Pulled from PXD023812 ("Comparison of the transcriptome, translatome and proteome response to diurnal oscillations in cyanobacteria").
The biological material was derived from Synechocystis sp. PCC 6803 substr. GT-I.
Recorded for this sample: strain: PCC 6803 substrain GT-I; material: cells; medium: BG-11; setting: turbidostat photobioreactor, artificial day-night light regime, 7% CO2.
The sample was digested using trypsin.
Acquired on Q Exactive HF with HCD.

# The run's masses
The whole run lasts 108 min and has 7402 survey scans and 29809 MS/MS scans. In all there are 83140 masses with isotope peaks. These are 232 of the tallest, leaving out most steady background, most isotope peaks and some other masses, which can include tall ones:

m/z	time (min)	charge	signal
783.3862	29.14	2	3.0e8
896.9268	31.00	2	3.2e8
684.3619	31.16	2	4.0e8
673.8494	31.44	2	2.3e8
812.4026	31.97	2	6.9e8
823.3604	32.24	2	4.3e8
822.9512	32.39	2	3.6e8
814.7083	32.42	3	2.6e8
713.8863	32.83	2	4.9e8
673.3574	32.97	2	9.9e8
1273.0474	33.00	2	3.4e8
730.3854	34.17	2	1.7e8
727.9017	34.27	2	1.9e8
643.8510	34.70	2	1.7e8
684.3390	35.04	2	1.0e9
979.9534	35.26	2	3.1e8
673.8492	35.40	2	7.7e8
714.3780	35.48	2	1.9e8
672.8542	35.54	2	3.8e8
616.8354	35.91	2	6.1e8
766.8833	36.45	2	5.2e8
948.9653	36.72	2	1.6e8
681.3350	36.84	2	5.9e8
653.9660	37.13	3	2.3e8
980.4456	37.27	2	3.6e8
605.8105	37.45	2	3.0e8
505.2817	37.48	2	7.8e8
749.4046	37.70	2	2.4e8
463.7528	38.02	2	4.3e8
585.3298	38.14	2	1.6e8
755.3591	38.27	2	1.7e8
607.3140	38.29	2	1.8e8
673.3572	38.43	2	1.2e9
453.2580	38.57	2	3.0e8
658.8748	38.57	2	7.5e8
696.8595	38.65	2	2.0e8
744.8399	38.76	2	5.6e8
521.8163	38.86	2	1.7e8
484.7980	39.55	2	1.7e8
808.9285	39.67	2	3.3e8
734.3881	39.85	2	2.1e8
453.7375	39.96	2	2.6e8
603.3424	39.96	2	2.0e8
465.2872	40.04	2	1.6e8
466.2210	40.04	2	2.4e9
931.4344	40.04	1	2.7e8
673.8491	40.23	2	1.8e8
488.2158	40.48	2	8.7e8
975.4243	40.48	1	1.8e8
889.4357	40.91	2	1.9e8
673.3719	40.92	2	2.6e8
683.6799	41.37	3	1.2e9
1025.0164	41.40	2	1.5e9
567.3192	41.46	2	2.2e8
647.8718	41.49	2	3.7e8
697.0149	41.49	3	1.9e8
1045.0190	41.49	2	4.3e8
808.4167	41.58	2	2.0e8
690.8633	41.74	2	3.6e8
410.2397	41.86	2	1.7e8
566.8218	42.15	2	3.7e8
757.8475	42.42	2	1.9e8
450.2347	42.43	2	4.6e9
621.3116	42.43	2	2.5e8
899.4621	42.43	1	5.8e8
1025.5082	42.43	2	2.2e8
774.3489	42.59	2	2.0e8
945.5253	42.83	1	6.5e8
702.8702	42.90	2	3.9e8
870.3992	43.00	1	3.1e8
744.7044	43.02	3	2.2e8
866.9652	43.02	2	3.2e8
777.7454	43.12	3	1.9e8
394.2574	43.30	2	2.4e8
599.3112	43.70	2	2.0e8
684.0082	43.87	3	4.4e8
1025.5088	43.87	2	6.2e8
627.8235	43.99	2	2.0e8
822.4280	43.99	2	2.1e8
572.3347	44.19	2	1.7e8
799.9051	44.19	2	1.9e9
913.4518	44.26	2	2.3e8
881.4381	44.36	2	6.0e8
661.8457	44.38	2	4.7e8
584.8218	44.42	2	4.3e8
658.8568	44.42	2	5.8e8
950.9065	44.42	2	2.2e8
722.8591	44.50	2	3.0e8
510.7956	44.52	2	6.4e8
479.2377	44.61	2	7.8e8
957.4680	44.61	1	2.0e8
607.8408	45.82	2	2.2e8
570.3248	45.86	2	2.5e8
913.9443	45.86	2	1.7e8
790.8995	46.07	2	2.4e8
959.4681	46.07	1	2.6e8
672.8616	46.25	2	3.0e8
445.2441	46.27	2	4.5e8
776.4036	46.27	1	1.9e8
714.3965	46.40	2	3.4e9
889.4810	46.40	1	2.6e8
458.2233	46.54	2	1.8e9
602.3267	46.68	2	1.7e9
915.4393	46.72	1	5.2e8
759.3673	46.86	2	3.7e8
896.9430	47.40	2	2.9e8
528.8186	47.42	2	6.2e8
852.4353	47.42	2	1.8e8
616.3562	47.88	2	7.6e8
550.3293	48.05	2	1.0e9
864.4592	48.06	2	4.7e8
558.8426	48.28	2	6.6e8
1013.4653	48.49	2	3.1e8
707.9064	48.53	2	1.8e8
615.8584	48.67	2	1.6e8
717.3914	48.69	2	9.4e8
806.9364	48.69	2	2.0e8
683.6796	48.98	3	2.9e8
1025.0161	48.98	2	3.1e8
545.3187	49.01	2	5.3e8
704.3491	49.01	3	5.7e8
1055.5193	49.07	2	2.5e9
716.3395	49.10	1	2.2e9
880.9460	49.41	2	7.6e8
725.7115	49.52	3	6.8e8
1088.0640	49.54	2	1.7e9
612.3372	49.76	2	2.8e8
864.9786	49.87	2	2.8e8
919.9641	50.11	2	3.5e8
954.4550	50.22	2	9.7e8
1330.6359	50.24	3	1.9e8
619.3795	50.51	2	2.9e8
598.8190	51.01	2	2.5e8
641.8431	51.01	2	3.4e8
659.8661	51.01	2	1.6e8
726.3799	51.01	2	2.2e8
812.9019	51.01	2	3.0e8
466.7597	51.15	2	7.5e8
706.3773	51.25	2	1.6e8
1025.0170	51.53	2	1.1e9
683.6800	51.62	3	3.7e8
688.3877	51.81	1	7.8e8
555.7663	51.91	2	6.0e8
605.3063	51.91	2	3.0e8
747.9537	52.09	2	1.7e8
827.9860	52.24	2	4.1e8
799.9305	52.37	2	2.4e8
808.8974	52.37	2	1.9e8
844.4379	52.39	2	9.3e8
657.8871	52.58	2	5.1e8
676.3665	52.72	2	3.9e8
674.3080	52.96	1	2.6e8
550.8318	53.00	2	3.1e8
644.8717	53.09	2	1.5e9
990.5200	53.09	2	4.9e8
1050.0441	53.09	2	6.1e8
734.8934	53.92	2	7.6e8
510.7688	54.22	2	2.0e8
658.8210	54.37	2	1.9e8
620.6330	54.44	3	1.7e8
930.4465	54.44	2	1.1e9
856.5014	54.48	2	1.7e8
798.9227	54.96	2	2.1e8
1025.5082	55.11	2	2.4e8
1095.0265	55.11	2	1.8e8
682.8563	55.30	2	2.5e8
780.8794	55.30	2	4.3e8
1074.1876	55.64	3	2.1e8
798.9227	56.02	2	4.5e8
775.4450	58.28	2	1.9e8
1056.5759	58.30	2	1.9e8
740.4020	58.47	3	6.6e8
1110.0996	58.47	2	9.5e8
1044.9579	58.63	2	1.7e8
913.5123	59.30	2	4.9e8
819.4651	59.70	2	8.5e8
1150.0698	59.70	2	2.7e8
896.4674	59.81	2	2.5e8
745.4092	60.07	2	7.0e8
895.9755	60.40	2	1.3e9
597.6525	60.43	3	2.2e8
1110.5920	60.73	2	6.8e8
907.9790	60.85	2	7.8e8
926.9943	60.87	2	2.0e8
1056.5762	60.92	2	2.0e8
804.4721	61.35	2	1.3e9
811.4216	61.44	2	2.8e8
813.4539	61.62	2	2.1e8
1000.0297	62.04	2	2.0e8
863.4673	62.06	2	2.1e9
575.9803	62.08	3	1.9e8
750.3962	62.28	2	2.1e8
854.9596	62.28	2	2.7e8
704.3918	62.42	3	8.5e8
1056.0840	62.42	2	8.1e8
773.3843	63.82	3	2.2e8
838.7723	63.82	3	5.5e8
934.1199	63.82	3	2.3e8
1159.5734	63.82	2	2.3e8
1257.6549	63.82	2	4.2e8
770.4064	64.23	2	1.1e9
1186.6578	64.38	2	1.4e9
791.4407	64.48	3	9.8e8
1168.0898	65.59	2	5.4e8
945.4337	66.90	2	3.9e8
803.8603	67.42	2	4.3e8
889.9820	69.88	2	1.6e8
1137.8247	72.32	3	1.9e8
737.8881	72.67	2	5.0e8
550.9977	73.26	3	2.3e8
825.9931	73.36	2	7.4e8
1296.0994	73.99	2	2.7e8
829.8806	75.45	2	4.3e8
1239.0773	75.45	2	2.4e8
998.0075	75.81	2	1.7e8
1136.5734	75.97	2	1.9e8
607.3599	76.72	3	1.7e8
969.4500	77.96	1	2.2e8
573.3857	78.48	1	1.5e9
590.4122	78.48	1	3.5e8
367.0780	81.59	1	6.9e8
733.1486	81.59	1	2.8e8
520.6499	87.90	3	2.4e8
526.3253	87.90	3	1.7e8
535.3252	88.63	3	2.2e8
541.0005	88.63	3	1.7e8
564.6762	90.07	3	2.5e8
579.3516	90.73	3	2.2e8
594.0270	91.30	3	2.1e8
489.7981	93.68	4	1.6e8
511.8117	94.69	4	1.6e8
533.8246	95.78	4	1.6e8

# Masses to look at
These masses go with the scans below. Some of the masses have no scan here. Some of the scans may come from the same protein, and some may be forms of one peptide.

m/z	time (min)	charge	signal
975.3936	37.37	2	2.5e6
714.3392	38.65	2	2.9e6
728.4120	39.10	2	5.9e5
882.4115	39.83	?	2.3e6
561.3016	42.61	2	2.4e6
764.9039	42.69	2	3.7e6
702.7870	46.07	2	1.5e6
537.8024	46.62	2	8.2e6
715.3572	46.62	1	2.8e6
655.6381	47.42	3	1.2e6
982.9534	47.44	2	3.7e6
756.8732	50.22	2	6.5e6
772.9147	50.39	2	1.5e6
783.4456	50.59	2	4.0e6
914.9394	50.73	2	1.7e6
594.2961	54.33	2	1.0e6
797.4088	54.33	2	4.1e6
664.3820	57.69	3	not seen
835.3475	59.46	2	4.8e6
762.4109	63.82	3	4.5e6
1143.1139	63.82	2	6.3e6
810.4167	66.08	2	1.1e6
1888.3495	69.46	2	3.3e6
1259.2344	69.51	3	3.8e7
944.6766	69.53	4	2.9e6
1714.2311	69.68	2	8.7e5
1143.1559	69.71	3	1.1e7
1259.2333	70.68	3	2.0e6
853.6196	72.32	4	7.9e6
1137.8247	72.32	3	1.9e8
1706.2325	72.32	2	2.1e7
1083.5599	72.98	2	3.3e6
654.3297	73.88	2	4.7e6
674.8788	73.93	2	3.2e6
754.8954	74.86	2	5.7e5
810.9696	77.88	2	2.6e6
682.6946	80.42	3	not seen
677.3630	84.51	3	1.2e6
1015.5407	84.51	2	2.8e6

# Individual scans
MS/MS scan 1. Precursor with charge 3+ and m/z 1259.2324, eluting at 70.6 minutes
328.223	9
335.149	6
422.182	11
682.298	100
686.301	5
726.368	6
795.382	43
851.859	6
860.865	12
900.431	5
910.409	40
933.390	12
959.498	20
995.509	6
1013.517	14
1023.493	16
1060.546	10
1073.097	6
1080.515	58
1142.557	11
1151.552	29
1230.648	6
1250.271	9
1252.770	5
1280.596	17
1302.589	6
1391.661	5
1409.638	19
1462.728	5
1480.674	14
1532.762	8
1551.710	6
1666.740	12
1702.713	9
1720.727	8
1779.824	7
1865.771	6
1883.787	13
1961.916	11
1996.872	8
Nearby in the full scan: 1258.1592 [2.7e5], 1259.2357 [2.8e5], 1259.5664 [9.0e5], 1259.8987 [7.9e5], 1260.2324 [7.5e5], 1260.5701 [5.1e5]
Suggested sequence: LITPDGESSIEC[+57.0215]SDDTYILDAAEEAGLDLPYSC[+57.0215]R
Confidence in the match: 0.99
Fragment ions:
y(5): 682.298
y(9): 1080.515
y(6): 795.382
y(7): 910.409
y(10): 1151.552
y(12): 1409.638
y(11): 1280.596
y(8): 1023.493
y(13): 1480.674
b(10): 1013.517
b(17): 1883.787
y(15): 1666.740
y(3): 422.182
b(11): 1142.557
b(3): 328.223
b(16)-H2O: 1702.713
b(18): 1996.872
b(16): 1720.727
y(16): 1779.824
y(2): 335.149
b(10)-H2O: 995.509
b(17)-H2O: 1865.771
b(7): 726.368
y(14): 1551.710
b(12): 1302.589
b(9): 900.431

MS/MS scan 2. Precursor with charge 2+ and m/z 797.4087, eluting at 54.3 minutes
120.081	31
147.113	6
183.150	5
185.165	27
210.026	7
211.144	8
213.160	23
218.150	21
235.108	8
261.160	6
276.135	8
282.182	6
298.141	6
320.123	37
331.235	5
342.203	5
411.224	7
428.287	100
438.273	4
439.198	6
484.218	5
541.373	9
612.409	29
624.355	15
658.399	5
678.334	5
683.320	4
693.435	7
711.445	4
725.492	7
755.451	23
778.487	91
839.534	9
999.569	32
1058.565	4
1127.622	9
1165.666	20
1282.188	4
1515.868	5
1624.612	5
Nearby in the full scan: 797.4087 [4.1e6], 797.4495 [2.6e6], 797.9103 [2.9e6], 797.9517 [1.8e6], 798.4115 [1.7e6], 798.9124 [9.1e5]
Suggested sequence: FGDFQC[+57.0215]NIALPLAK
Confidence in the match: 0.99
Fragment ions:
y(4): 428.287
b(3): 320.123
y(9): 999.569
Imm-F: 120.081
y(6): 612.409
y(2): 218.150
y(10): 1127.622
y(8): 839.534
y(5): 541.373
internal FQ: 276.135
internal LP: 211.144
y(7): 725.492
internal ALP: 282.182
y(1): 147.113
y(3): 331.235
internal LP-CO: 183.150
Probable co-eluting peptide: VLESPAELPKPMAVI [z=2] - b(2) 213.160, b(3) 342.203, y(6) 658.399, y(7) 755.451, y(11) 1165.666

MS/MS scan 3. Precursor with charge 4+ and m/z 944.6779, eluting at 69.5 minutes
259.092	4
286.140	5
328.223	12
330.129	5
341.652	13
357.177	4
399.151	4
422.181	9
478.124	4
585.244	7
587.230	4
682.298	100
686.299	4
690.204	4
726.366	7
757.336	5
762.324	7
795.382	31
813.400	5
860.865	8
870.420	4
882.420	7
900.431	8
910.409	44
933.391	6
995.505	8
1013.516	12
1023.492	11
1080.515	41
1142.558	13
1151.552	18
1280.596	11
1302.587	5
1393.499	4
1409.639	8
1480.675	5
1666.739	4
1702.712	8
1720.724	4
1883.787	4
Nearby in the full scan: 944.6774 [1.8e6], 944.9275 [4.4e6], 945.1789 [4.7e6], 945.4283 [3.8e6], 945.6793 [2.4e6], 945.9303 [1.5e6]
The same neutral mass as scan 1, at another charge. Recurring here: that scan's y(7), y(8), y(9), y(10), y(11), y(12), y(13) and y(15).
Suggested sequence: LITPDGESSIEC[+57.0215]SDDTYILDAAEEAGLDLPYSC[+57.0215]R
Confidence in the match: 0.99
Fragment ions:
y(5): 682.298
y(7): 910.409
y(9): 1080.515
y(6): 795.382
y(10): 1151.552
y(5)^2: 341.652
b(11): 1142.558
b(10): 1013.516
b(3): 328.223
y(11): 1280.596
y(8): 1023.492
y(3): 422.181
b(16)-H2O: 1702.712
b(10)-H2O: 995.505
b(9): 900.431
y(12): 1409.639
y(4): 585.244
b(7): 726.366
b(9)-H2O: 882.420
b(8): 813.400
internal AEE: 330.129
y(13): 1480.675
internal GLD: 286.140
b(12): 1302.587
b(16): 1720.724
internal PDGE: 399.151
internal EE: 259.092
b(17): 1883.787
y(15): 1666.739
internal AGLD: 357.177
internal C[+57.0215]SDD: 478.124

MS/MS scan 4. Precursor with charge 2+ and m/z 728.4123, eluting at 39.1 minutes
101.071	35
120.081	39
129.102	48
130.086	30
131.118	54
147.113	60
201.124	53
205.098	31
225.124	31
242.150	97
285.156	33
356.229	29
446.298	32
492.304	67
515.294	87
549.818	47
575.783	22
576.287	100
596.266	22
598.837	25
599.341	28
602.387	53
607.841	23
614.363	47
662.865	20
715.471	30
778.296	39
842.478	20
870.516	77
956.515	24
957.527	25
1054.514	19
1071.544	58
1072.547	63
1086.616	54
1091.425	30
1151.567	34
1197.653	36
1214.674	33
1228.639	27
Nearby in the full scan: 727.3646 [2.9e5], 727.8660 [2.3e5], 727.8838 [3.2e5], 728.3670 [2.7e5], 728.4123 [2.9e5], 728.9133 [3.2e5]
Suggested sequence: LQQN[+0.9840]QQLGVSLVK
Confidence in the match: 0.70
Other contenders: LQQNQ[+0.9840]QLGVSLVK 0.25
Fragment ions (first sequence):
b(2): 242.150
y(1): 147.113
y(10): 1086.616
y(6): 602.387
y(1)-H2O: 129.102
y(11)-NH3: 1197.653
Imm-Q: 101.071
y(11): 1214.674
y(4): 446.298
b(2)-NH3: 225.124
y(1)-NH3: 130.086
y(7): 715.471
y(11)-H2O^2 M+1: 599.341
y(11)-H2O^2: 598.837
y(11)^2: 607.841
b(5)-NH3: 596.266
y(12)-H2O^2: 662.865

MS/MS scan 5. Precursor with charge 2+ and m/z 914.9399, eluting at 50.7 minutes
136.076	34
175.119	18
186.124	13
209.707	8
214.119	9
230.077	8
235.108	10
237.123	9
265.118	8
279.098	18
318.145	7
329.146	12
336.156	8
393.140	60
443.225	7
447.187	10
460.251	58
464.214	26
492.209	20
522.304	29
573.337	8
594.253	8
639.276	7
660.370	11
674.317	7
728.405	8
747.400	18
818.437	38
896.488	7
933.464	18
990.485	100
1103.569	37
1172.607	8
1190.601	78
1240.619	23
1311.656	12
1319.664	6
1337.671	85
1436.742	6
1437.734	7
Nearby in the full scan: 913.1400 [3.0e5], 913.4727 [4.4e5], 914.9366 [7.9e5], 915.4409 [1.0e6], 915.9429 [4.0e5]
Suggested sequence: YDNVFSLGDASSLPTSR
Confidence in the match: 0.99
Fragment ions:
y(10): 990.485
y(13): 1337.671
y(12): 1190.601
b(3): 393.140
y(4): 460.251
y(8): 818.437
y(11): 1103.569
Imm-Y: 136.076
a(4): 464.214
b(4): 492.209
y(1): 175.119
y(9): 933.464
b(2): 279.098
y(7): 747.400
internal NV-CO: 186.124
internal DNV: 329.146
y(6): 660.370
internal FS: 235.108
internal NV: 214.119
y(5): 573.337
internal DN: 230.077
b(5): 639.276
y(4)-NH3: 443.225
y(14) M+1: 1437.734
y(13)-H2O: 1319.664
y(14): 1436.742

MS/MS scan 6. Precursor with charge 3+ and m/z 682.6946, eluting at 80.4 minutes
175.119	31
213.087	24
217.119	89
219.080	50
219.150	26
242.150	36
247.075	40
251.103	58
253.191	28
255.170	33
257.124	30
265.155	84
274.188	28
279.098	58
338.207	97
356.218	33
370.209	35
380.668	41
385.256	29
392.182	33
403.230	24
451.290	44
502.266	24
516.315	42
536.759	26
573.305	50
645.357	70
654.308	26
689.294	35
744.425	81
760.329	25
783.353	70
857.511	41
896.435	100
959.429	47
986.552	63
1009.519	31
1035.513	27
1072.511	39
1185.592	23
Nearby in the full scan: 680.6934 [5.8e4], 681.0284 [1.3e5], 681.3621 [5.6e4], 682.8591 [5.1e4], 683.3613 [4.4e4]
Suggested sequence: M[+15.9949]EGVQQAAQLIQQLQVFV
Confidence in the match: 0.90
Fragment ions:
y(2): 265.155
b(9): 959.429
b(10): 1072.511
b(6): 689.294
b(7): 760.329
b(2)-CH4SO: 213.087
b(11): 1185.592

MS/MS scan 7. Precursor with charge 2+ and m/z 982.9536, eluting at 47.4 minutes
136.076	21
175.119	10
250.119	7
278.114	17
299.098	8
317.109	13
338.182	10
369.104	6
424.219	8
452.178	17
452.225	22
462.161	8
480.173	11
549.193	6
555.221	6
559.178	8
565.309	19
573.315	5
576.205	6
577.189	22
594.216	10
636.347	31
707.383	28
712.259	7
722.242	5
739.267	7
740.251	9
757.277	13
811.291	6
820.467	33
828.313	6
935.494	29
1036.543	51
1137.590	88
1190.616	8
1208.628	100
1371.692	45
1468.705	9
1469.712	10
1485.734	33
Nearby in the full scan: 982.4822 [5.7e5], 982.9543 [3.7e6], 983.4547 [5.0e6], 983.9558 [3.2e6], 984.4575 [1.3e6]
Suggested sequence: SDGGYNYATTDLAALNYR
Confidence in the match: 0.99
Fragment ions:
y(11): 1208.628
y(10): 1137.590
y(9): 1036.543
y(12): 1371.692
y(13): 1485.734
y(7): 820.467
y(5): 636.347
y(8): 935.494
y(6): 707.383
y(3): 452.225
b(6)-NH3: 577.189
Imm-Y: 136.076
y(4): 565.309
internal YN: 278.114
a(5): 452.178
b(7): 757.277
b(4): 317.109
b(5): 480.173
y(1): 175.119
y(13)-NH3 M+1: 1469.712
y(2): 338.182
b(6): 594.216
y(13)-NH3: 1468.705
b(7)-NH3: 740.251
b(5)-H2O: 462.161
y(11)-H2O: 1190.616
b(4)-H2O: 299.098
b(7)-H2O: 739.267
internal YN-CO: 250.119
b(6)-H2O: 576.205
b(8)-NH3: 811.291
b(8): 828.313

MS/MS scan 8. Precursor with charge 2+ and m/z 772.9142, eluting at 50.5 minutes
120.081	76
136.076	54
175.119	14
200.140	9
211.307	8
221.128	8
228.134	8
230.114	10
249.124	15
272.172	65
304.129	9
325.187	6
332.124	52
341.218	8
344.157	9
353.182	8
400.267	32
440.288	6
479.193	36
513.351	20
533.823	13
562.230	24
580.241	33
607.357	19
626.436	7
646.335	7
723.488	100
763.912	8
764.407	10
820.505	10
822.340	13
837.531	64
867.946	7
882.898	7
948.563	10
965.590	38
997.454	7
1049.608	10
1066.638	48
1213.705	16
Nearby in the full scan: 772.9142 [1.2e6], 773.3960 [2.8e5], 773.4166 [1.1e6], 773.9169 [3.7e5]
Suggested sequence: AN[-17.0265]YFTQNPILKPR
Confidence in the match: 0.70
Other contenders: anything else 0.30
Fragment ions:
y(6): 723.488
Imm-F: 120.081
y(2): 272.172
y(7): 837.531
Imm-Y: 136.076
b(3): 332.124
y(9): 1066.638
y(8): 965.590
b(4): 479.193
b(5): 580.241
y(3): 400.267
b(5)-H2O: 562.230
y(4): 513.351
y(10)^2: 607.357
y(10): 1213.705
internal FT: 249.124
y(1): 175.119
y(9)^2: 533.823
b(7): 822.340
internal TQ: 230.114
y(9)-NH3: 1049.608
y(7)-NH3: 820.505
p-NH3^2: 764.407
y(8)-NH3: 948.563
a(3): 304.129
internal TQN: 344.157
internal FT-CO: 221.128
p-H2O^2: 763.912
y(5): 626.436
internal NPI: 325.187

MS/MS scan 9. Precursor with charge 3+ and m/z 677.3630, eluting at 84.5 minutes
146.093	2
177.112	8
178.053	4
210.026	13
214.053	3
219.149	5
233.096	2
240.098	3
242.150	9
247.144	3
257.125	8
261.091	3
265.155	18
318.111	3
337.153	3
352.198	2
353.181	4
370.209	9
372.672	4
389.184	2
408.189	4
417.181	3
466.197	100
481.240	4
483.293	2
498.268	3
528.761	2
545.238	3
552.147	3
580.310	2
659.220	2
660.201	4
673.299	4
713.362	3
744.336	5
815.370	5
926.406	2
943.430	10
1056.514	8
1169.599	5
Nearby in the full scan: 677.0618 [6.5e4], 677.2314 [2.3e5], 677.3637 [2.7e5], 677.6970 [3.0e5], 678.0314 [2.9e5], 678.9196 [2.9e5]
Against scan 6, this peptide measures about 15.99 Da lighter. Recurring here: that scan's y(2). Shifted by that mass: that scan's b(6) to 673.299, b(7) to 744.336, b(9) to 943.430, b(10) to 1056.514, b(11) to 1169.599.
Suggested sequence: MEGVQQAAQLIQQLQVFV
Confidence in the match: 0.99
Fragment ions:
y(2): 265.155
b(9): 943.430
internal IQQ: 370.209
b(10): 1056.514
b(8): 815.370
b(11): 1169.599
b(7): 744.336
b(6): 673.299
y(2)-H2O: 247.144
b(2): 261.091
b(4): 417.181
internal QQLQ: 498.268
b(5): 545.238
b(3): 318.111
b(9)-NH3: 926.406
a(2): 233.096
a(4): 389.184
internal QLIQ: 483.293

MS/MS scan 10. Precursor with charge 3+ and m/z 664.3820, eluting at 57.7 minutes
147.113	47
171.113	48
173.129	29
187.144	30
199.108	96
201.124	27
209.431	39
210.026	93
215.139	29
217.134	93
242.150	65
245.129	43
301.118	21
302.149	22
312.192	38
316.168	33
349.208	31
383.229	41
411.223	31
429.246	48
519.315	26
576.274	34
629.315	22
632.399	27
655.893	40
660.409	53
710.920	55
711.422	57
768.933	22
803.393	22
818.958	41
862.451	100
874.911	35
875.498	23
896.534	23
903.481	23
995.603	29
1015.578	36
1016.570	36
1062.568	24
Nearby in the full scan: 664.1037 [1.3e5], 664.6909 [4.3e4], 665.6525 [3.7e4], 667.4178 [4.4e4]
Suggested sequence: AGILTDPTQVVHVPFGLVK
Confidence in the match: 0.90
Fragment ions:
b(3): 242.150
y(13)^2 M+1: 711.422
y(13)^2: 710.920
y(6): 660.409
y(1): 147.113
y(15)^2: 818.958
y(9): 995.603
y(8): 896.534
y(16)^2: 875.498
internal PFG: 302.149

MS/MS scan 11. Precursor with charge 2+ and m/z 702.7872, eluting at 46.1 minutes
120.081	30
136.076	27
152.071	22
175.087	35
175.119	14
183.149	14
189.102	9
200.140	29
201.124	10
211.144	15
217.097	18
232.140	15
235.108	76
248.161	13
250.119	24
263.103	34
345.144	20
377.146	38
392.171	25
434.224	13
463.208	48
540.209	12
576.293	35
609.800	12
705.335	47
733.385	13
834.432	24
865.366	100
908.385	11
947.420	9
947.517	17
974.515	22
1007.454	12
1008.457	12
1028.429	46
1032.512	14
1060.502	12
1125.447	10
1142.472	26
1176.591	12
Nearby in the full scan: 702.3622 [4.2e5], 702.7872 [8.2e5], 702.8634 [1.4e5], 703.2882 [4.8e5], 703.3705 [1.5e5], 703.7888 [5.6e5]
Suggested sequence: N[+0.9840]FNYC[+57.0215]ELAC[+57.0215]GR
Confidence in the match: 0.98
Fragment ions:
y(7): 865.366
a(2): 235.108
y(4): 463.208
y(6): 705.335
y(8): 1028.429
b(3): 377.146
y(5): 576.293
b(2): 263.103
Imm-F: 120.081
Imm-Y: 136.076
y(9): 1142.472
y(3): 392.171
y(2): 232.140
y(1): 175.119
b(4): 540.209
y(9)-NH3: 1125.447

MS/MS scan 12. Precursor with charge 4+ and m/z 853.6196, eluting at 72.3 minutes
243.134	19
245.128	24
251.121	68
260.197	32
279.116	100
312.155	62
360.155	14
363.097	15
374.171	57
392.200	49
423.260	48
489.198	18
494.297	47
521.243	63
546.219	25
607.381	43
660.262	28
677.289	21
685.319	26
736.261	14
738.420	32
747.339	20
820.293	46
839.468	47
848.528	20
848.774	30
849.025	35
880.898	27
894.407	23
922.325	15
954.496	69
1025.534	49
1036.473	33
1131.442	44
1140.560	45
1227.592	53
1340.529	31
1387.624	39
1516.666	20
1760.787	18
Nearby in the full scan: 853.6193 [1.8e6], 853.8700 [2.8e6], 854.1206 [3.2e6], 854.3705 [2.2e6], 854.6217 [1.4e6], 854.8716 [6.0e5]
Suggested sequence: MFIEPEFGDNC[+57.0215]PVDPFEC[+57.0215]SDADTMLAYLK
Confidence in the match: 0.99
Fragment ions:
b(2): 279.116
y(8): 954.496
a(2): 251.121
b(4): 521.243
internal PVD: 312.155
internal PEF: 374.171
y(11): 1227.592
b(3): 392.200
y(9): 1025.534
y(3): 423.260
y(4): 494.297
y(7): 839.468
y(10): 1140.560
y(5): 607.381
y(12): 1387.624
y(18)^2: 1036.473
y(6): 738.420
y(2): 260.197
b(11): 1340.529
internal PEFGDN: 660.262
y(15)^2: 880.898
internal PVDPFE: 685.319
internal PEFGD: 546.219
internal PF: 245.128
b(7): 894.407
y(13): 1516.666
b(6): 747.339
internal IE: 243.134
internal DPFE: 489.198
y(15): 1760.787
internal C[+57.0215]SD: 363.097
internal PFEC[+57.0215]SD: 736.261
internal DPF: 360.155

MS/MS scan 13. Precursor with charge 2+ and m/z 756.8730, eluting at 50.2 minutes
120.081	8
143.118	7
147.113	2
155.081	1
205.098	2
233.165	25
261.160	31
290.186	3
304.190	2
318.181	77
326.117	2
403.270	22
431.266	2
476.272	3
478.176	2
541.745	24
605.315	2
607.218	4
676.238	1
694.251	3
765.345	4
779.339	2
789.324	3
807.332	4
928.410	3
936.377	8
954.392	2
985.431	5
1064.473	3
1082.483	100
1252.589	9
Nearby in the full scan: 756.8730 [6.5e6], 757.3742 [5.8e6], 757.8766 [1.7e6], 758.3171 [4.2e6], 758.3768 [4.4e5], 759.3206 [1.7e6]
Suggested sequence: IFGIPGYC[+57.0215]ESLEK
Confidence in the match: 0.99
Fragment ions:
y(9): 1082.483
b(3): 318.181
b(2): 261.160
a(2): 233.165
y(9)^2: 541.745
a(4): 403.270
y(11): 1252.589
Imm-F: 120.081
y(8): 985.431
internal PGYC[+57.0215]E: 607.218
y(6): 765.345
y(9)-H2O: 1064.473
y(4): 476.272
a(3): 290.186
y(7): 928.410
internal PGYC[+57.0215]ES: 694.251
b(4): 431.266
internal FG: 205.098
y(5): 605.315
internal PGYC[+57.0215]: 478.176
y(1): 147.113
internal PG: 155.081

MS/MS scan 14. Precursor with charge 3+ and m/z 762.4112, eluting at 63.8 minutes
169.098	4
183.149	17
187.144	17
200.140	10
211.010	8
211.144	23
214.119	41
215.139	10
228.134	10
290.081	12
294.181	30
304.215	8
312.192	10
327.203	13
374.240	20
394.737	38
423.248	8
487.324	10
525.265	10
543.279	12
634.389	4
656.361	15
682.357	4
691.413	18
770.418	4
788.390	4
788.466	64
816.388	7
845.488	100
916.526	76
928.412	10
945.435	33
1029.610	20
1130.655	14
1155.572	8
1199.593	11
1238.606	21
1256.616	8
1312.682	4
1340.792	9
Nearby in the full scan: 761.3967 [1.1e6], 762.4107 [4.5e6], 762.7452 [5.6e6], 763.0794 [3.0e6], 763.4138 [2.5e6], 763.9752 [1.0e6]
Suggested sequence: VNLSEIC[+57.0215]EPLTIAGPGFINIK
Confidence in the match: 0.99
Fragment ions:
y(8): 845.488
y(9): 916.526
y(7): 788.466
b(2): 214.119
y(7)^2: 394.737
b(8): 945.435
internal PLT-H2O: 294.181
internal PL: 211.144
b(11)-H2O: 1238.606
y(3): 374.240
y(10): 1029.610
y(6): 691.413
internal PL-CO: 183.149
internal LT-CO: 187.144
b(6): 656.361
y(11): 1130.655
b(3): 327.203
internal C[+57.0215]E: 290.081
b(5): 543.279
y(4): 487.324
internal NL: 228.134
b(5)-H2O: 525.265
internal PLT: 312.192
b(8)-NH3: 928.412
internal LT: 215.139
internal NL-CO: 200.140
y(13): 1340.792
y(8)^2: 423.248
b(11): 1256.616
b(10): 1155.572
b(7): 816.388
y(5): 634.389

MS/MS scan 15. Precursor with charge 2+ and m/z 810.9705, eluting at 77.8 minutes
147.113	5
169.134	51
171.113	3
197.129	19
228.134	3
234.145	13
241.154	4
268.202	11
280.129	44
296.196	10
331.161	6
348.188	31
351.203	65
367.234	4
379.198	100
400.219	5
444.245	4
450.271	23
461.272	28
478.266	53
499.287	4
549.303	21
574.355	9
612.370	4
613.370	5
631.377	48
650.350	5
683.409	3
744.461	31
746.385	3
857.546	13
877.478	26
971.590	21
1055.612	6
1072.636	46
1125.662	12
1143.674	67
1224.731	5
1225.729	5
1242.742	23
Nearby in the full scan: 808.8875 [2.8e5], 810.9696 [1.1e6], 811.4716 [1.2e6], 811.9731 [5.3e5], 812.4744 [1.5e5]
Suggested sequence: [-17.0265]-QAPVVATNLLGLLNSK
Confidence in the match: 0.99
Fragment ions:
b(4): 379.198
y(11): 1143.674
a(4): 351.203
b(5): 478.266
internal PV-CO: 169.134
y(6): 631.377
y(10): 1072.636
b(3): 280.129
y(7): 744.461
y(3): 348.188
y(4): 461.272
b(9): 877.478
y(12): 1242.742
a(5): 450.271
y(9): 971.590
b(6): 549.303
internal PV: 197.129
y(2): 234.145
y(8): 857.546
y(11)-H2O: 1125.662
internal PVV: 296.196
y(5): 574.355
y(10)-NH3: 1055.612
y(3)-NH3: 331.161
y(12)-H2O M+1: 1225.729
internal ATNL: 400.219
b(7): 650.350
y(1): 147.113
y(12)-H2O: 1224.731
y(6)-H2O: 613.370
internal APVV: 367.234
y(4)-NH3: 444.245
b(8)-H2O: 746.385
internal VA: 171.113
internal NL: 228.134

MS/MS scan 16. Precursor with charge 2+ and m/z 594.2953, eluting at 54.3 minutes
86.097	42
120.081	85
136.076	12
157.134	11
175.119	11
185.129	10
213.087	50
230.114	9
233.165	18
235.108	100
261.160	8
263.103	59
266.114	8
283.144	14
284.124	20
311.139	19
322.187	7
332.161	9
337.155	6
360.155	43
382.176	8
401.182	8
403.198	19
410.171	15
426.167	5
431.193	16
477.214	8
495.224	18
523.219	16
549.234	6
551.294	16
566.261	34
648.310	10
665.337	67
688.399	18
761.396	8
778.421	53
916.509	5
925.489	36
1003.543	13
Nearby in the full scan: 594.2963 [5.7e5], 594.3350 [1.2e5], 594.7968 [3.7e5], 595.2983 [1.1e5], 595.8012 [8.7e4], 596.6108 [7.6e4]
Suggested sequence: DFFLNTQFR
Confidence in the match: 0.99
Fragment ions:
a(2): 235.108
Imm-F: 120.081
y(5): 665.337
b(2): 263.103
y(6): 778.421
Imm-L/I: 86.097
y(7): 925.489
internal FL-CO: 233.165
y(4): 551.294
b(3): 410.171
y(1): 175.119
y(5)-NH3: 648.310
internal TQ: 230.114
y(6)-NH3: 761.396
internal FL: 261.160
a(3): 382.176
y(2): 322.187

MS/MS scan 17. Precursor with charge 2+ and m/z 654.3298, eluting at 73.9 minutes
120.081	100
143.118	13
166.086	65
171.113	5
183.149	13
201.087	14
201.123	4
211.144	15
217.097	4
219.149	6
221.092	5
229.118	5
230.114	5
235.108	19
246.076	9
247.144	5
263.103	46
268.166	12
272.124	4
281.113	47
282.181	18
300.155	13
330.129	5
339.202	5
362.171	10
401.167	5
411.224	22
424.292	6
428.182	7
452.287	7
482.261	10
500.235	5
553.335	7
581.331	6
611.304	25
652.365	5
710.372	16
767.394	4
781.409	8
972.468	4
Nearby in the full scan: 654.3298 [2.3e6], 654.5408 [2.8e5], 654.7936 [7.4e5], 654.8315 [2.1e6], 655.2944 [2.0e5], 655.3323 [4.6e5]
Suggested sequence: GLPLAEAEVFDF
Confidence in the match: 0.99
Fragment ions:
Imm-F: 120.081
y(1): 166.086
y(2): 281.113
y(2)-H2O: 263.103
internal PLAEAE: 611.304
internal PLAE: 411.224
internal PLA: 282.181
internal LP: 211.144
internal AE: 201.087
a(2): 143.118
internal AEV: 300.155
internal LP-CO: 183.149
b(3): 268.166
internal PLAEA: 482.261
internal VFD: 362.171
b(8): 781.409
y(3): 428.182
a(6): 553.335
b(5): 452.287
a(5): 424.292
internal VF-CO: 219.149
b(6): 581.331
internal VF: 247.144
b(2): 171.113
internal AEAE: 401.167
b(7): 652.365
internal EV: 229.118
internal EAE: 330.129
internal EV-CO: 201.123
internal AEA: 272.124

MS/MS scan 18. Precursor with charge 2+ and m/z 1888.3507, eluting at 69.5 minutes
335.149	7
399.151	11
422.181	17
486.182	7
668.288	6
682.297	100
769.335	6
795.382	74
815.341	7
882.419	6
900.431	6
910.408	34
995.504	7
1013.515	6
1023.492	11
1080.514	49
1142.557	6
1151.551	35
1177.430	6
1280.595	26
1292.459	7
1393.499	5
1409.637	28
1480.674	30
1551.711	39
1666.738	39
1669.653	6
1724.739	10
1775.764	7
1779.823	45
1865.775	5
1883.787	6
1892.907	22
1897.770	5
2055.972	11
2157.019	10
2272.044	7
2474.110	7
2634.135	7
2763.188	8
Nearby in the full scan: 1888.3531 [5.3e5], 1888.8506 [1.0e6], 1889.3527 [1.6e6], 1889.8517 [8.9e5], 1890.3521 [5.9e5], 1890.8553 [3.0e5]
Same neutral mass as scan 3, at another charge and at about the same time. The peaks in common include scan 3's y(7), y(8), y(9), y(10), y(11), y(12), y(13) and y(15).
Suggested sequence: LITPDGESSIEC[+57.0215]SDDTYILDAAEEAGLDLPYSC[+57.0215]R
Confidence in the match: 0.99
Fragment ions:
y(5): 682.297
y(6): 795.382
y(9): 1080.514
y(16): 1779.823
y(14): 1551.711
y(15): 1666.738
y(10): 1151.551
y(7): 910.408
y(13): 1480.674
y(12): 1409.637
y(11): 1280.595
y(17): 1892.907
y(3): 422.181
y(18): 2055.972
y(8): 1023.492
internal PDGE: 399.151
y(31)^2: 1724.739
y(19): 2157.019
y(24): 2763.188
y(2): 335.149
y(22): 2474.110
y(23): 2634.135
b(10)-H2O: 995.504
y(20): 2272.044
internal PDGES: 486.182
b(17): 1883.787
b(10): 1013.515
b(11): 1142.557
b(9): 900.431
b(9)-H2O: 882.419
b(17)-H2O: 1865.775

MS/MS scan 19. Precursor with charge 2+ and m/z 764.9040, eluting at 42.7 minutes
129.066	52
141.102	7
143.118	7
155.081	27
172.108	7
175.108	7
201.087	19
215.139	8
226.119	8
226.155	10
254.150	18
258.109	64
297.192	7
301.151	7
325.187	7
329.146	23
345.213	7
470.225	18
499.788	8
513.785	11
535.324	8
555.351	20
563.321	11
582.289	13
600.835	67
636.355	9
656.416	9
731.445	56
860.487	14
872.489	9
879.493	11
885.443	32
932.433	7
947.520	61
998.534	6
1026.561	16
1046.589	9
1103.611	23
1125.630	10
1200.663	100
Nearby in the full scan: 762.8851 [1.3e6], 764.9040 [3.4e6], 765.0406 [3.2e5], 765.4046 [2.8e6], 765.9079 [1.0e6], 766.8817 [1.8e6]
Suggested sequence: GAEAPGVSEPVK[+14.0157]AFVG
Confidence in the match: 0.85
Other contenders: anything else 0.15
Fragment ions:
y(12): 1200.663
y(12)^2: 600.835
b(3): 258.109
y(9): 947.520
y(7): 731.445
b(2): 129.066
internal PG: 155.081
b(4): 329.146
y(11): 1103.611
internal AE: 201.087
internal PGVSE: 470.225
internal PGV: 254.150
y(8): 860.487
b(7): 582.289
y(13)^2: 636.355
y(10): 1046.589
internal PVK[+14.0157]AFV: 656.416
y(5): 535.324
internal APG: 226.119
internal APGV: 325.187
a(4): 301.151
y(2): 175.108

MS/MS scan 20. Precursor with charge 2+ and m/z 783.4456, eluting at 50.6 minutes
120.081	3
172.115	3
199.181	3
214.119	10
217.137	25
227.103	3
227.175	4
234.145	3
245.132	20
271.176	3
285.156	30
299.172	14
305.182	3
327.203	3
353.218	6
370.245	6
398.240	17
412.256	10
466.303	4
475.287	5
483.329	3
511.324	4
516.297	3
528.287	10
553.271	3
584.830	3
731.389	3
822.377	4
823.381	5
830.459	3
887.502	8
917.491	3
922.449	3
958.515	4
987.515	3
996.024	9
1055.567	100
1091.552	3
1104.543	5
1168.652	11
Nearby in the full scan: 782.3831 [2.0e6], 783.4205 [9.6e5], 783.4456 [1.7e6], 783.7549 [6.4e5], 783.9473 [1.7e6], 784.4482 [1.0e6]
Suggested sequence: VNALLPGAVNTPMLR
Confidence in the match: 0.99
Fragment ions:
y(10): 1055.567
b(3): 285.156
internal ML-CO: 217.137
internal ML: 245.132
b(4): 398.240
internal NAL: 299.172
y(11): 1168.652
y(10)^2: 528.287
b(2): 214.119
internal NALL: 412.256
a(4): 370.245
b(5): 511.324
internal LL: 227.175
y(9): 958.515
y(11)^2: 584.830
y(6): 731.389
internal LL-CO: 199.181
y(7): 830.459
y(2)-NH3: 271.176
a(5): 483.329
y(4): 516.297

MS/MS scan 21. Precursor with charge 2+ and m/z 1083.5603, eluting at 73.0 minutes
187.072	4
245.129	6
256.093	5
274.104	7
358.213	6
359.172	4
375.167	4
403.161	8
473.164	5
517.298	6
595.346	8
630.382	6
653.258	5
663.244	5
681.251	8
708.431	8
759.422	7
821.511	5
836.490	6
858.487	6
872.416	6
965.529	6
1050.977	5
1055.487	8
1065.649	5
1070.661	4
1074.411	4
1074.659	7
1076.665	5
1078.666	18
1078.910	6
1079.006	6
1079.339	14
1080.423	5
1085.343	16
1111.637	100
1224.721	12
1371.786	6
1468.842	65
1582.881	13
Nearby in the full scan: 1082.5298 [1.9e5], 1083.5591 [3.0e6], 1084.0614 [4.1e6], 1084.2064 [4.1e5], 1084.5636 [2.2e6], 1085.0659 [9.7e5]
Suggested sequence: GESFYNPFLPGVVELLQEK
Confidence in the match: 0.99
Fragment ions:
y(10): 1111.637
y(13): 1468.842
y(14): 1582.881
y(11): 1224.721
b(6)-NH3: 681.251
b(9): 1055.487
b(4)-H2O: 403.161
internal PGVVEL: 595.346
b(3): 274.104
y(6): 759.422
internal PF: 245.129
y(7): 858.487
y(4): 517.298
internal PFL: 358.213
y(12): 1371.786
y(5): 630.382
b(3)-H2O: 256.093
internal NPF: 359.172
internal YNP: 375.167
b(2): 187.072

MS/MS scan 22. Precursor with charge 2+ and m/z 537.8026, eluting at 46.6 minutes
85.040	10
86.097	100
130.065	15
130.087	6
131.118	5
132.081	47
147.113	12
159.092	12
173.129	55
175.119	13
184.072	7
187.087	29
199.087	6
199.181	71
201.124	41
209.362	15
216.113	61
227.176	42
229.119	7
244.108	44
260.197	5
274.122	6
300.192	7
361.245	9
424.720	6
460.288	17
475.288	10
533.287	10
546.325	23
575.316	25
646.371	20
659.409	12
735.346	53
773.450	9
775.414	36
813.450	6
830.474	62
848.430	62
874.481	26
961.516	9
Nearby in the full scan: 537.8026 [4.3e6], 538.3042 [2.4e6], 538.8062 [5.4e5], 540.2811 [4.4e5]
Suggested sequence: LLLC[+57.0215]DLTAR
Confidence in the match: 0.99
Fragment ions:
Imm-L/I: 86.097
a(2): 199.181
y(7): 848.430
y(6): 735.346
b(2): 227.176
y(5): 575.316
y(4): 460.288
y(1): 175.119
y(8): 961.516
y(7)^2: 424.720

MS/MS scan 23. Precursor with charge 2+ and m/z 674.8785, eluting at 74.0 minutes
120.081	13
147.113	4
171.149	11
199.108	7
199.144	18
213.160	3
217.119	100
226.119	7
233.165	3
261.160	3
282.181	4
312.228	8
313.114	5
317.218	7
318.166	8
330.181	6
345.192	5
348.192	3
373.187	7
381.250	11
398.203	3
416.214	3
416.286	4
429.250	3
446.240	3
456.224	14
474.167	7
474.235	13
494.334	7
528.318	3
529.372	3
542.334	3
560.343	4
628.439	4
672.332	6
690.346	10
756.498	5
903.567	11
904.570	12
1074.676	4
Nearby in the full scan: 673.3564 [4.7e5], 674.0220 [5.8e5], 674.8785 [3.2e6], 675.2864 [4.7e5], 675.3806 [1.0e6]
Suggested sequence: VVLFSLPGAFTPT
Confidence in the match: 0.85
Other contenders: anything else 0.15
Fragment ions:
y(2): 217.119
b(2): 199.144
Imm-F: 120.081
internal PGAFT: 474.235
a(2): 171.149
y(7): 690.346
b(3): 312.228
y(3): 318.166
internal PGAF: 373.187
internal PGA: 226.119
y(2)-H2O: 199.108
internal LFS-H2O: 330.181
y(7)-H2O: 672.332
internal LF-CO: 233.165
internal LFS: 348.192
internal LF: 261.160
b(5)-H2O: 528.318
internal VL: 213.160

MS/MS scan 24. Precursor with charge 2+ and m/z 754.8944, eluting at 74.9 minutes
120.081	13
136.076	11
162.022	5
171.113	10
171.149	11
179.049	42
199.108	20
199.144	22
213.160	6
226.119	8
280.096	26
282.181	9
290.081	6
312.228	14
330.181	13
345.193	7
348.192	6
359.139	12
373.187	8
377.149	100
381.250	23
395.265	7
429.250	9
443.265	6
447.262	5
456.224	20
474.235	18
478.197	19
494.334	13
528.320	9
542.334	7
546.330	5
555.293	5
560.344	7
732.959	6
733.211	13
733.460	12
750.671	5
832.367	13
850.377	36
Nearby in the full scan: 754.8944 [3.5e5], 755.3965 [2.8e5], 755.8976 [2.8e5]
Compared with scan 23, the neutral mass is about 160.03 Da heavier. Shared peaks include scan 23's b(2) and b(3). Moved by the same mass: scan 23's y(2) to 377.149 (y(3) here), y(3) to 478.197 (y(4) here), y(7) to 850.377 (y(8) here).
Suggested sequence: VVLFSLPGAFTPTC[+57.0215]
Confidence in the match: 0.99
Fragment ions:
y(3): 377.149
y(1): 179.049
y(8): 850.377
y(2): 280.096
b(2): 199.144
internal TP: 199.108
y(4): 478.197
internal PGAFT: 474.235
b(3): 312.228
internal LFS-H2O: 330.181
y(8)-H2O: 832.367
Imm-F: 120.081
y(3)-H2O: 359.139
a(2): 171.149
internal TP-CO: 171.113
b(5)-H2O: 528.320
internal PGA: 226.119
internal PGAF: 373.187
internal VL: 213.160
internal LFS: 348.192
internal VLFS: 447.262
b(5): 546.330

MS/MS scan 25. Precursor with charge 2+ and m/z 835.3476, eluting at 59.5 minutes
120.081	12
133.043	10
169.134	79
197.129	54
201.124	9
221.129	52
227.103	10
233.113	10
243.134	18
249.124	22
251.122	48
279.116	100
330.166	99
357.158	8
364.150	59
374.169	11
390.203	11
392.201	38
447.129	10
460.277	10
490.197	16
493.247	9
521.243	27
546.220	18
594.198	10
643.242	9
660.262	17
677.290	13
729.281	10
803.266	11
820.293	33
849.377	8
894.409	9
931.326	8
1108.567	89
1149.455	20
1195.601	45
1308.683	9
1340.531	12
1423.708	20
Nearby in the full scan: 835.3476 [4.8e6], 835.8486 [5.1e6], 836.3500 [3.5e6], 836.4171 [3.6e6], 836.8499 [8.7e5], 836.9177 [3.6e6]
Compared with scan 12, the neutral mass is about 1741.77 Da lighter. The peaks in common include scan 12's b(2), b(3), b(4), b(7) and b(11).
Suggested sequence: MFIEPEFGDNC[+57.0215]PVD
Confidence in the match: 0.99
Fragment ions:
b(2): 279.116
y(3): 330.166
a(2): 251.122
b(3): 392.201
b(4): 521.243
y(10): 1149.455
internal PEFGD: 546.220
internal PEFGDN: 660.262
y(4): 490.197
Imm-F: 120.081
b(11): 1340.531
internal FIE: 390.203
internal PEF: 374.169
Imm-C(cam): 133.043
internal GDNC[+57.0215]: 447.129
y(2): 233.113
b(7): 894.409
a(4): 493.247
internal C[+57.0215]PV: 357.158

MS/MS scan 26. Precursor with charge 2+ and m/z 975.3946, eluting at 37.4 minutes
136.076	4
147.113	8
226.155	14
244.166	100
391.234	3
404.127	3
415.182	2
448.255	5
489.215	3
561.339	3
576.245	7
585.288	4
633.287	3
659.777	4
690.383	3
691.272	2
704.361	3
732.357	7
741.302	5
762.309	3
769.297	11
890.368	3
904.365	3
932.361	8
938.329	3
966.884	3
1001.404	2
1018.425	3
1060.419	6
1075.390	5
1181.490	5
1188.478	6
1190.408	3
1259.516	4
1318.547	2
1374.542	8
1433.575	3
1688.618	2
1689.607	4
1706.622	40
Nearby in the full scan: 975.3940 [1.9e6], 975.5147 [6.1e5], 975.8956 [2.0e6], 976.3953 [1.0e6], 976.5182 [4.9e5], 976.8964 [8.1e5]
Suggested sequence: C[+39.9949]PYIDHYQQADC[+57.0215]GDPK
Confidence in the match: 0.70
Other contenders: anything else 0.30
Fragment ions:
y(2): 244.166
b(14): 1706.622
y(2)-H2O: 226.155
b(6): 769.297
b(7): 932.361
y(1): 147.113
b(11): 1374.542
y(5): 576.245
b(8): 1060.419
b(9): 1188.478
y(10): 1181.490
a(6): 741.302
b(14)-NH3: 1689.607
Imm-Y: 136.076
b(10): 1259.516
y(11)^2: 659.777
b(3): 404.127
y(12): 1433.575
p-NH3^2: 966.884
y(9): 1018.425
a(7): 904.365
y(7): 762.309
y(8): 890.368
y(6): 691.272
b(14)-H2O: 1688.618
y(11): 1318.547
y(9)-NH3: 1001.404

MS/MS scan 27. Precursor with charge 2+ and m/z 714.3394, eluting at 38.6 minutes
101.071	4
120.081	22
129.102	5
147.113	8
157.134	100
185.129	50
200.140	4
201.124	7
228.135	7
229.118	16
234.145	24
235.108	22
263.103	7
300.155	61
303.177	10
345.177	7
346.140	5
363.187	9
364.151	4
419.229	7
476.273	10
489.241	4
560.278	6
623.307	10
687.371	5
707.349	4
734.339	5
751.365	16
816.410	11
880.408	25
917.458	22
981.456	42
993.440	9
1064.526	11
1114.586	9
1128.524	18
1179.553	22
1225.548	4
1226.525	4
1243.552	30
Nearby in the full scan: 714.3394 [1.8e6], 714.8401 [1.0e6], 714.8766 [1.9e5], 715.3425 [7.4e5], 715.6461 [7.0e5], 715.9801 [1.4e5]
Suggested sequence: ALDFTEQM[+15.9949]LESK
Confidence in the match: 0.99
Fragment ions:
a(2): 157.134
b(3): 300.155
b(2): 185.129
y(8): 981.456
y(10): 1243.552
y(7): 880.408
y(2): 234.145
y(8)-CH4SO: 917.458
y(10)-CH4SO: 1179.553
Imm-F: 120.081
internal DF-CO: 235.108
y(9): 1128.524
internal LD: 229.118
y(6): 751.365
y(7)-CH4SO: 816.410
y(9)-CH4SO: 1064.526
y(4): 476.273
y(5): 623.307
y(3): 363.187
y(1): 147.113
internal DF: 263.103
y(3)-H2O: 345.177
internal LD-CO: 201.124
y(1)-H2O: 129.102
y(6)-CH4SO: 687.371
internal DFT-H2O: 346.140
y(6)-NH3: 734.339
y(10)-H2O: 1225.548
internal DFT: 364.151
Imm-Q: 101.071
y(10)-NH3: 1226.525

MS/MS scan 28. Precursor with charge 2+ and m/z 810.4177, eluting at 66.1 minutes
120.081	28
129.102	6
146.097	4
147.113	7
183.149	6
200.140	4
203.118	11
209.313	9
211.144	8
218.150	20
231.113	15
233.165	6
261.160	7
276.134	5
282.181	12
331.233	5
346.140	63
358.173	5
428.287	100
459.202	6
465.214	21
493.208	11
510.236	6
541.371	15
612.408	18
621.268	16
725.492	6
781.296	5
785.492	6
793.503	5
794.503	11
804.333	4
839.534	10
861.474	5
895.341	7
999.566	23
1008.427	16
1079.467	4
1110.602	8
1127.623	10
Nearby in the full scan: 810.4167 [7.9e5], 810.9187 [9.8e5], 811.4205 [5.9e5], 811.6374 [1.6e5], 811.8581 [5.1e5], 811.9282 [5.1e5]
Against scan 2, this peptide measures about 26.02 Da heavier. The peaks in common include that scan's y(3), y(4), y(5), y(6), y(7), y(8), y(9) and y(10). Shifted by that mass: scan 2's b(3) to 346.140.
Suggested sequence: [+26.0157]-FGDFQC[+57.0215]NIALPLAK
Confidence in the match: 0.90
Fragment ions:
y(4): 428.287
b(3): 346.140
Imm-F: 120.081
y(9): 999.566
a(4): 465.214
y(2): 218.150
y(6): 612.408
b(8): 1008.427
b(5): 621.268
y(5): 541.371
b(2): 231.113
internal ALP: 282.181
a(2): 203.118
b(4): 493.208
y(10): 1127.623
y(8): 839.534
y(10)-NH3: 1110.602
internal LP: 211.144
y(1): 147.113
b(7): 895.341
internal LP-CO: 183.149
internal C[+57.0215]NIA: 459.202
y(1)-H2O: 129.102
y(7): 725.492
b(6): 781.296
y(3): 331.233
internal FQ: 276.134
y(2)-H2O: 200.140
a(1): 146.097
b(9): 1079.467

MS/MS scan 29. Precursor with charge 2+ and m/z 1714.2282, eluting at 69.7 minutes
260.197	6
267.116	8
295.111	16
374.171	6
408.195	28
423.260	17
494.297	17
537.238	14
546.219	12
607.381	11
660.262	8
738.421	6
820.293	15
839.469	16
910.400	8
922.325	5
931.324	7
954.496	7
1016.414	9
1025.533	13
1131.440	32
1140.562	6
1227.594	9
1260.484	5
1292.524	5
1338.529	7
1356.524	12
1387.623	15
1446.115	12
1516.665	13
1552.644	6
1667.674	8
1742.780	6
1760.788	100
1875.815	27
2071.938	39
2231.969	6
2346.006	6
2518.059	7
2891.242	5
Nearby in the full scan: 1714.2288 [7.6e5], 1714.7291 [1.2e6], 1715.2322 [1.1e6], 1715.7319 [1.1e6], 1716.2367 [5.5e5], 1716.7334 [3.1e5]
Relative to scan 12, this peptide measures about 15.99 Da heavier. The peaks in common include that scan's y(7), y(8), y(9), y(10), y(11), y(12), y(13) and y(15). Moved by the same mass: that scan's b(2) to 295.111, b(3) to 408.195, b(4) to 537.238, b(7) to 910.400, b(11) to 1356.524.
Suggested sequence: M[+15.9949]FIEPEFGDNC[+57.0215]PVDPFEC[+57.0215]SDADTMLAYLK
Confidence in the match: 0.99
Fragment ions:
y(15): 1760.788
y(18): 2071.938
b(3): 408.195
y(16): 1875.815
y(3): 423.260
y(4): 494.297
b(2): 295.111
y(7): 839.469
y(12): 1387.623
b(4): 537.238
y(9): 1025.533
y(13): 1516.665
internal PEFGD: 546.219
y(25)^2: 1446.115
b(11): 1356.524
y(5): 607.381
y(11): 1227.594
b(14): 1667.674
internal PEFGDN: 660.262
a(2): 267.116
b(7): 910.400
y(22): 2518.059
y(8): 954.496
y(19): 2231.969
y(20): 2346.006
y(2): 260.197
y(6): 738.421
y(15)-H2O: 1742.780
b(13): 1552.644
internal PEF: 374.171
y(10): 1140.562
b(11)-CH4SO: 1292.524
y(25): 2891.242

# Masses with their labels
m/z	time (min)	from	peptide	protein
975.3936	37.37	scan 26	C[+39.9949]PYIDHYQQADC[+57.0215]GDPK (uncertain)	Short-chain alcohol dehydrogenase family (P73991), if the peptide is right
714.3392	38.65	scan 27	ALDFTEQM[+15.9949]LESK	sll1526
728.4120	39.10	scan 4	LQQN[+0.9840]QQLGVSLVK (site uncertain)	argS
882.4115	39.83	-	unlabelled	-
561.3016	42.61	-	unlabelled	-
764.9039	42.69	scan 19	GAEAPGVSEPVK[+14.0157]AFVG	sll1621
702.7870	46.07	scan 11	N[+0.9840]FNYC[+57.0215]ELAC[+57.0215]GR	sll1526
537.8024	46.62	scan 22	LLLC[+57.0215]DLTAR	argS
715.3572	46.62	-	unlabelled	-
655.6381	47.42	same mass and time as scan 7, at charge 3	SDGGYNYATTDLAALNYR	argS
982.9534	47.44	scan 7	SDGGYNYATTDLAALNYR	argS
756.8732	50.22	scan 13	IFGIPGYC[+57.0215]ESLEK	Slr0876 protein (P73556)
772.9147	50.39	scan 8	AN[-17.0265]YFTQNPILKPR (uncertain)	sll1526, if the peptide is right
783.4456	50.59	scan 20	VNALLPGAVNTPMLR	Short-chain alcohol dehydrogenase family (P73991)
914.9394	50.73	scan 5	YDNVFSLGDASSLPTSR	Slr0876 protein (P73556)
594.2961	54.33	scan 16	DFFLNTQFR	sll1526
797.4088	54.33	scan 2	FGDFQC[+57.0215]NIALPLAK	argS
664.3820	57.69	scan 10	AGILTDPTQVVHVPFGLVK	argS
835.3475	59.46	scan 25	MFIEPEFGDNC[+57.0215]PVD	sll1621
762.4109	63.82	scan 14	VNLSEIC[+57.0215]EPLTIAGPGFINIK	argS
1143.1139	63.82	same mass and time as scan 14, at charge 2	VNLSEIC[+57.0215]EPLTIAGPGFINIK	argS
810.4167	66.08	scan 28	[+26.0157]-FGDFQC[+57.0215]NIALPLAK	argS
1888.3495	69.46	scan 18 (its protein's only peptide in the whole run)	LITPDGESSIEC[+57.0215]SDDTYILDAAEEAGLDLPYSC[+57.0215]R	petF (rests on one peptide)
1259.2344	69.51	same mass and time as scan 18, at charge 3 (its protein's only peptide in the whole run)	LITPDGESSIEC[+57.0215]SDDTYILDAAEEAGLDLPYSC[+57.0215]R	petF (rests on one peptide)
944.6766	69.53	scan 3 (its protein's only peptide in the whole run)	LITPDGESSIEC[+57.0215]SDDTYILDAAEEAGLDLPYSC[+57.0215]R	petF (rests on one peptide)
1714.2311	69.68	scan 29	M[+15.9949]FIEPEFGDNC[+57.0215]PVDPFEC[+57.0215]SDADTMLAYLK	sll1621
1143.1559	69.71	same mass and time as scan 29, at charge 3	M[+15.9949]FIEPEFGDNC[+57.0215]PVDPFEC[+57.0215]SDADTMLAYLK	sll1621
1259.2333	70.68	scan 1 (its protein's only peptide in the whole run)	LITPDGESSIEC[+57.0215]SDDTYILDAAEEAGLDLPYSC[+57.0215]R	petF (rests on one peptide)
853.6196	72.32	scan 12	MFIEPEFGDNC[+57.0215]PVDPFEC[+57.0215]SDADTMLAYLK	sll1621
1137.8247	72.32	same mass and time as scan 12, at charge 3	MFIEPEFGDNC[+57.0215]PVDPFEC[+57.0215]SDADTMLAYLK	sll1621
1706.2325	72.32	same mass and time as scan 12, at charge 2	MFIEPEFGDNC[+57.0215]PVDPFEC[+57.0215]SDADTMLAYLK	sll1621
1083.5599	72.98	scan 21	GESFYNPFLPGVVELLQEK	argS
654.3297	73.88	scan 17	GLPLAEAEVFDF	rfbC
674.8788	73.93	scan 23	VVLFSLPGAFTPT	sll1621
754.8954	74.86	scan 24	VVLFSLPGAFTPTC[+57.0215]	sll1621
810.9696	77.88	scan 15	[-17.0265]-QAPVVATNLLGLLNSK	Slr0876 protein (P73556)
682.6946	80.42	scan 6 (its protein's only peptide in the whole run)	M[+15.9949]EGVQQAAQLIQQLQVFV	slr0233 (rests on one peptide)
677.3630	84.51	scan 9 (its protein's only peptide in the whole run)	MEGVQQAAQLIQQLQVFV	slr0233 (rests on one peptide)
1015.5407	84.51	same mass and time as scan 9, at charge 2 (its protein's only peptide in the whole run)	MEGVQQAAQLIQQLQVFV	slr0233 (rests on one peptide)

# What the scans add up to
- Scans 2, 4, 7, 10, 14, 21, 22 and 28: 7 peptides of Arginine--tRNA ligase (argS, Q55486). These scans cover residues 39-52, 69-89, 102-114, 261-279, 311-328, 359-377 and 559-567 of its 584 residues.
- Scans 5, 13 and 15: 3 peptides of Slr0876 protein (slr0876, P73556). These scans cover residues 198-210, 289-305 and 313-328 of its 409 residues.
- Scans 11, 16 and 27: 3 peptides of Uncharacterized protein sll1526 (sll1526, P74360). These scans cover residues 43-53, 184-195 and 285-293 of its 506 residues. Scan 8 may belong here too.
- Scans 12, 19, 23, 24, 25 and 29: 5 peptides of Peroxiredoxin sll1621 (sll1621, P73728). These scans cover residues 42-55 and 145-189 of its 189 residues.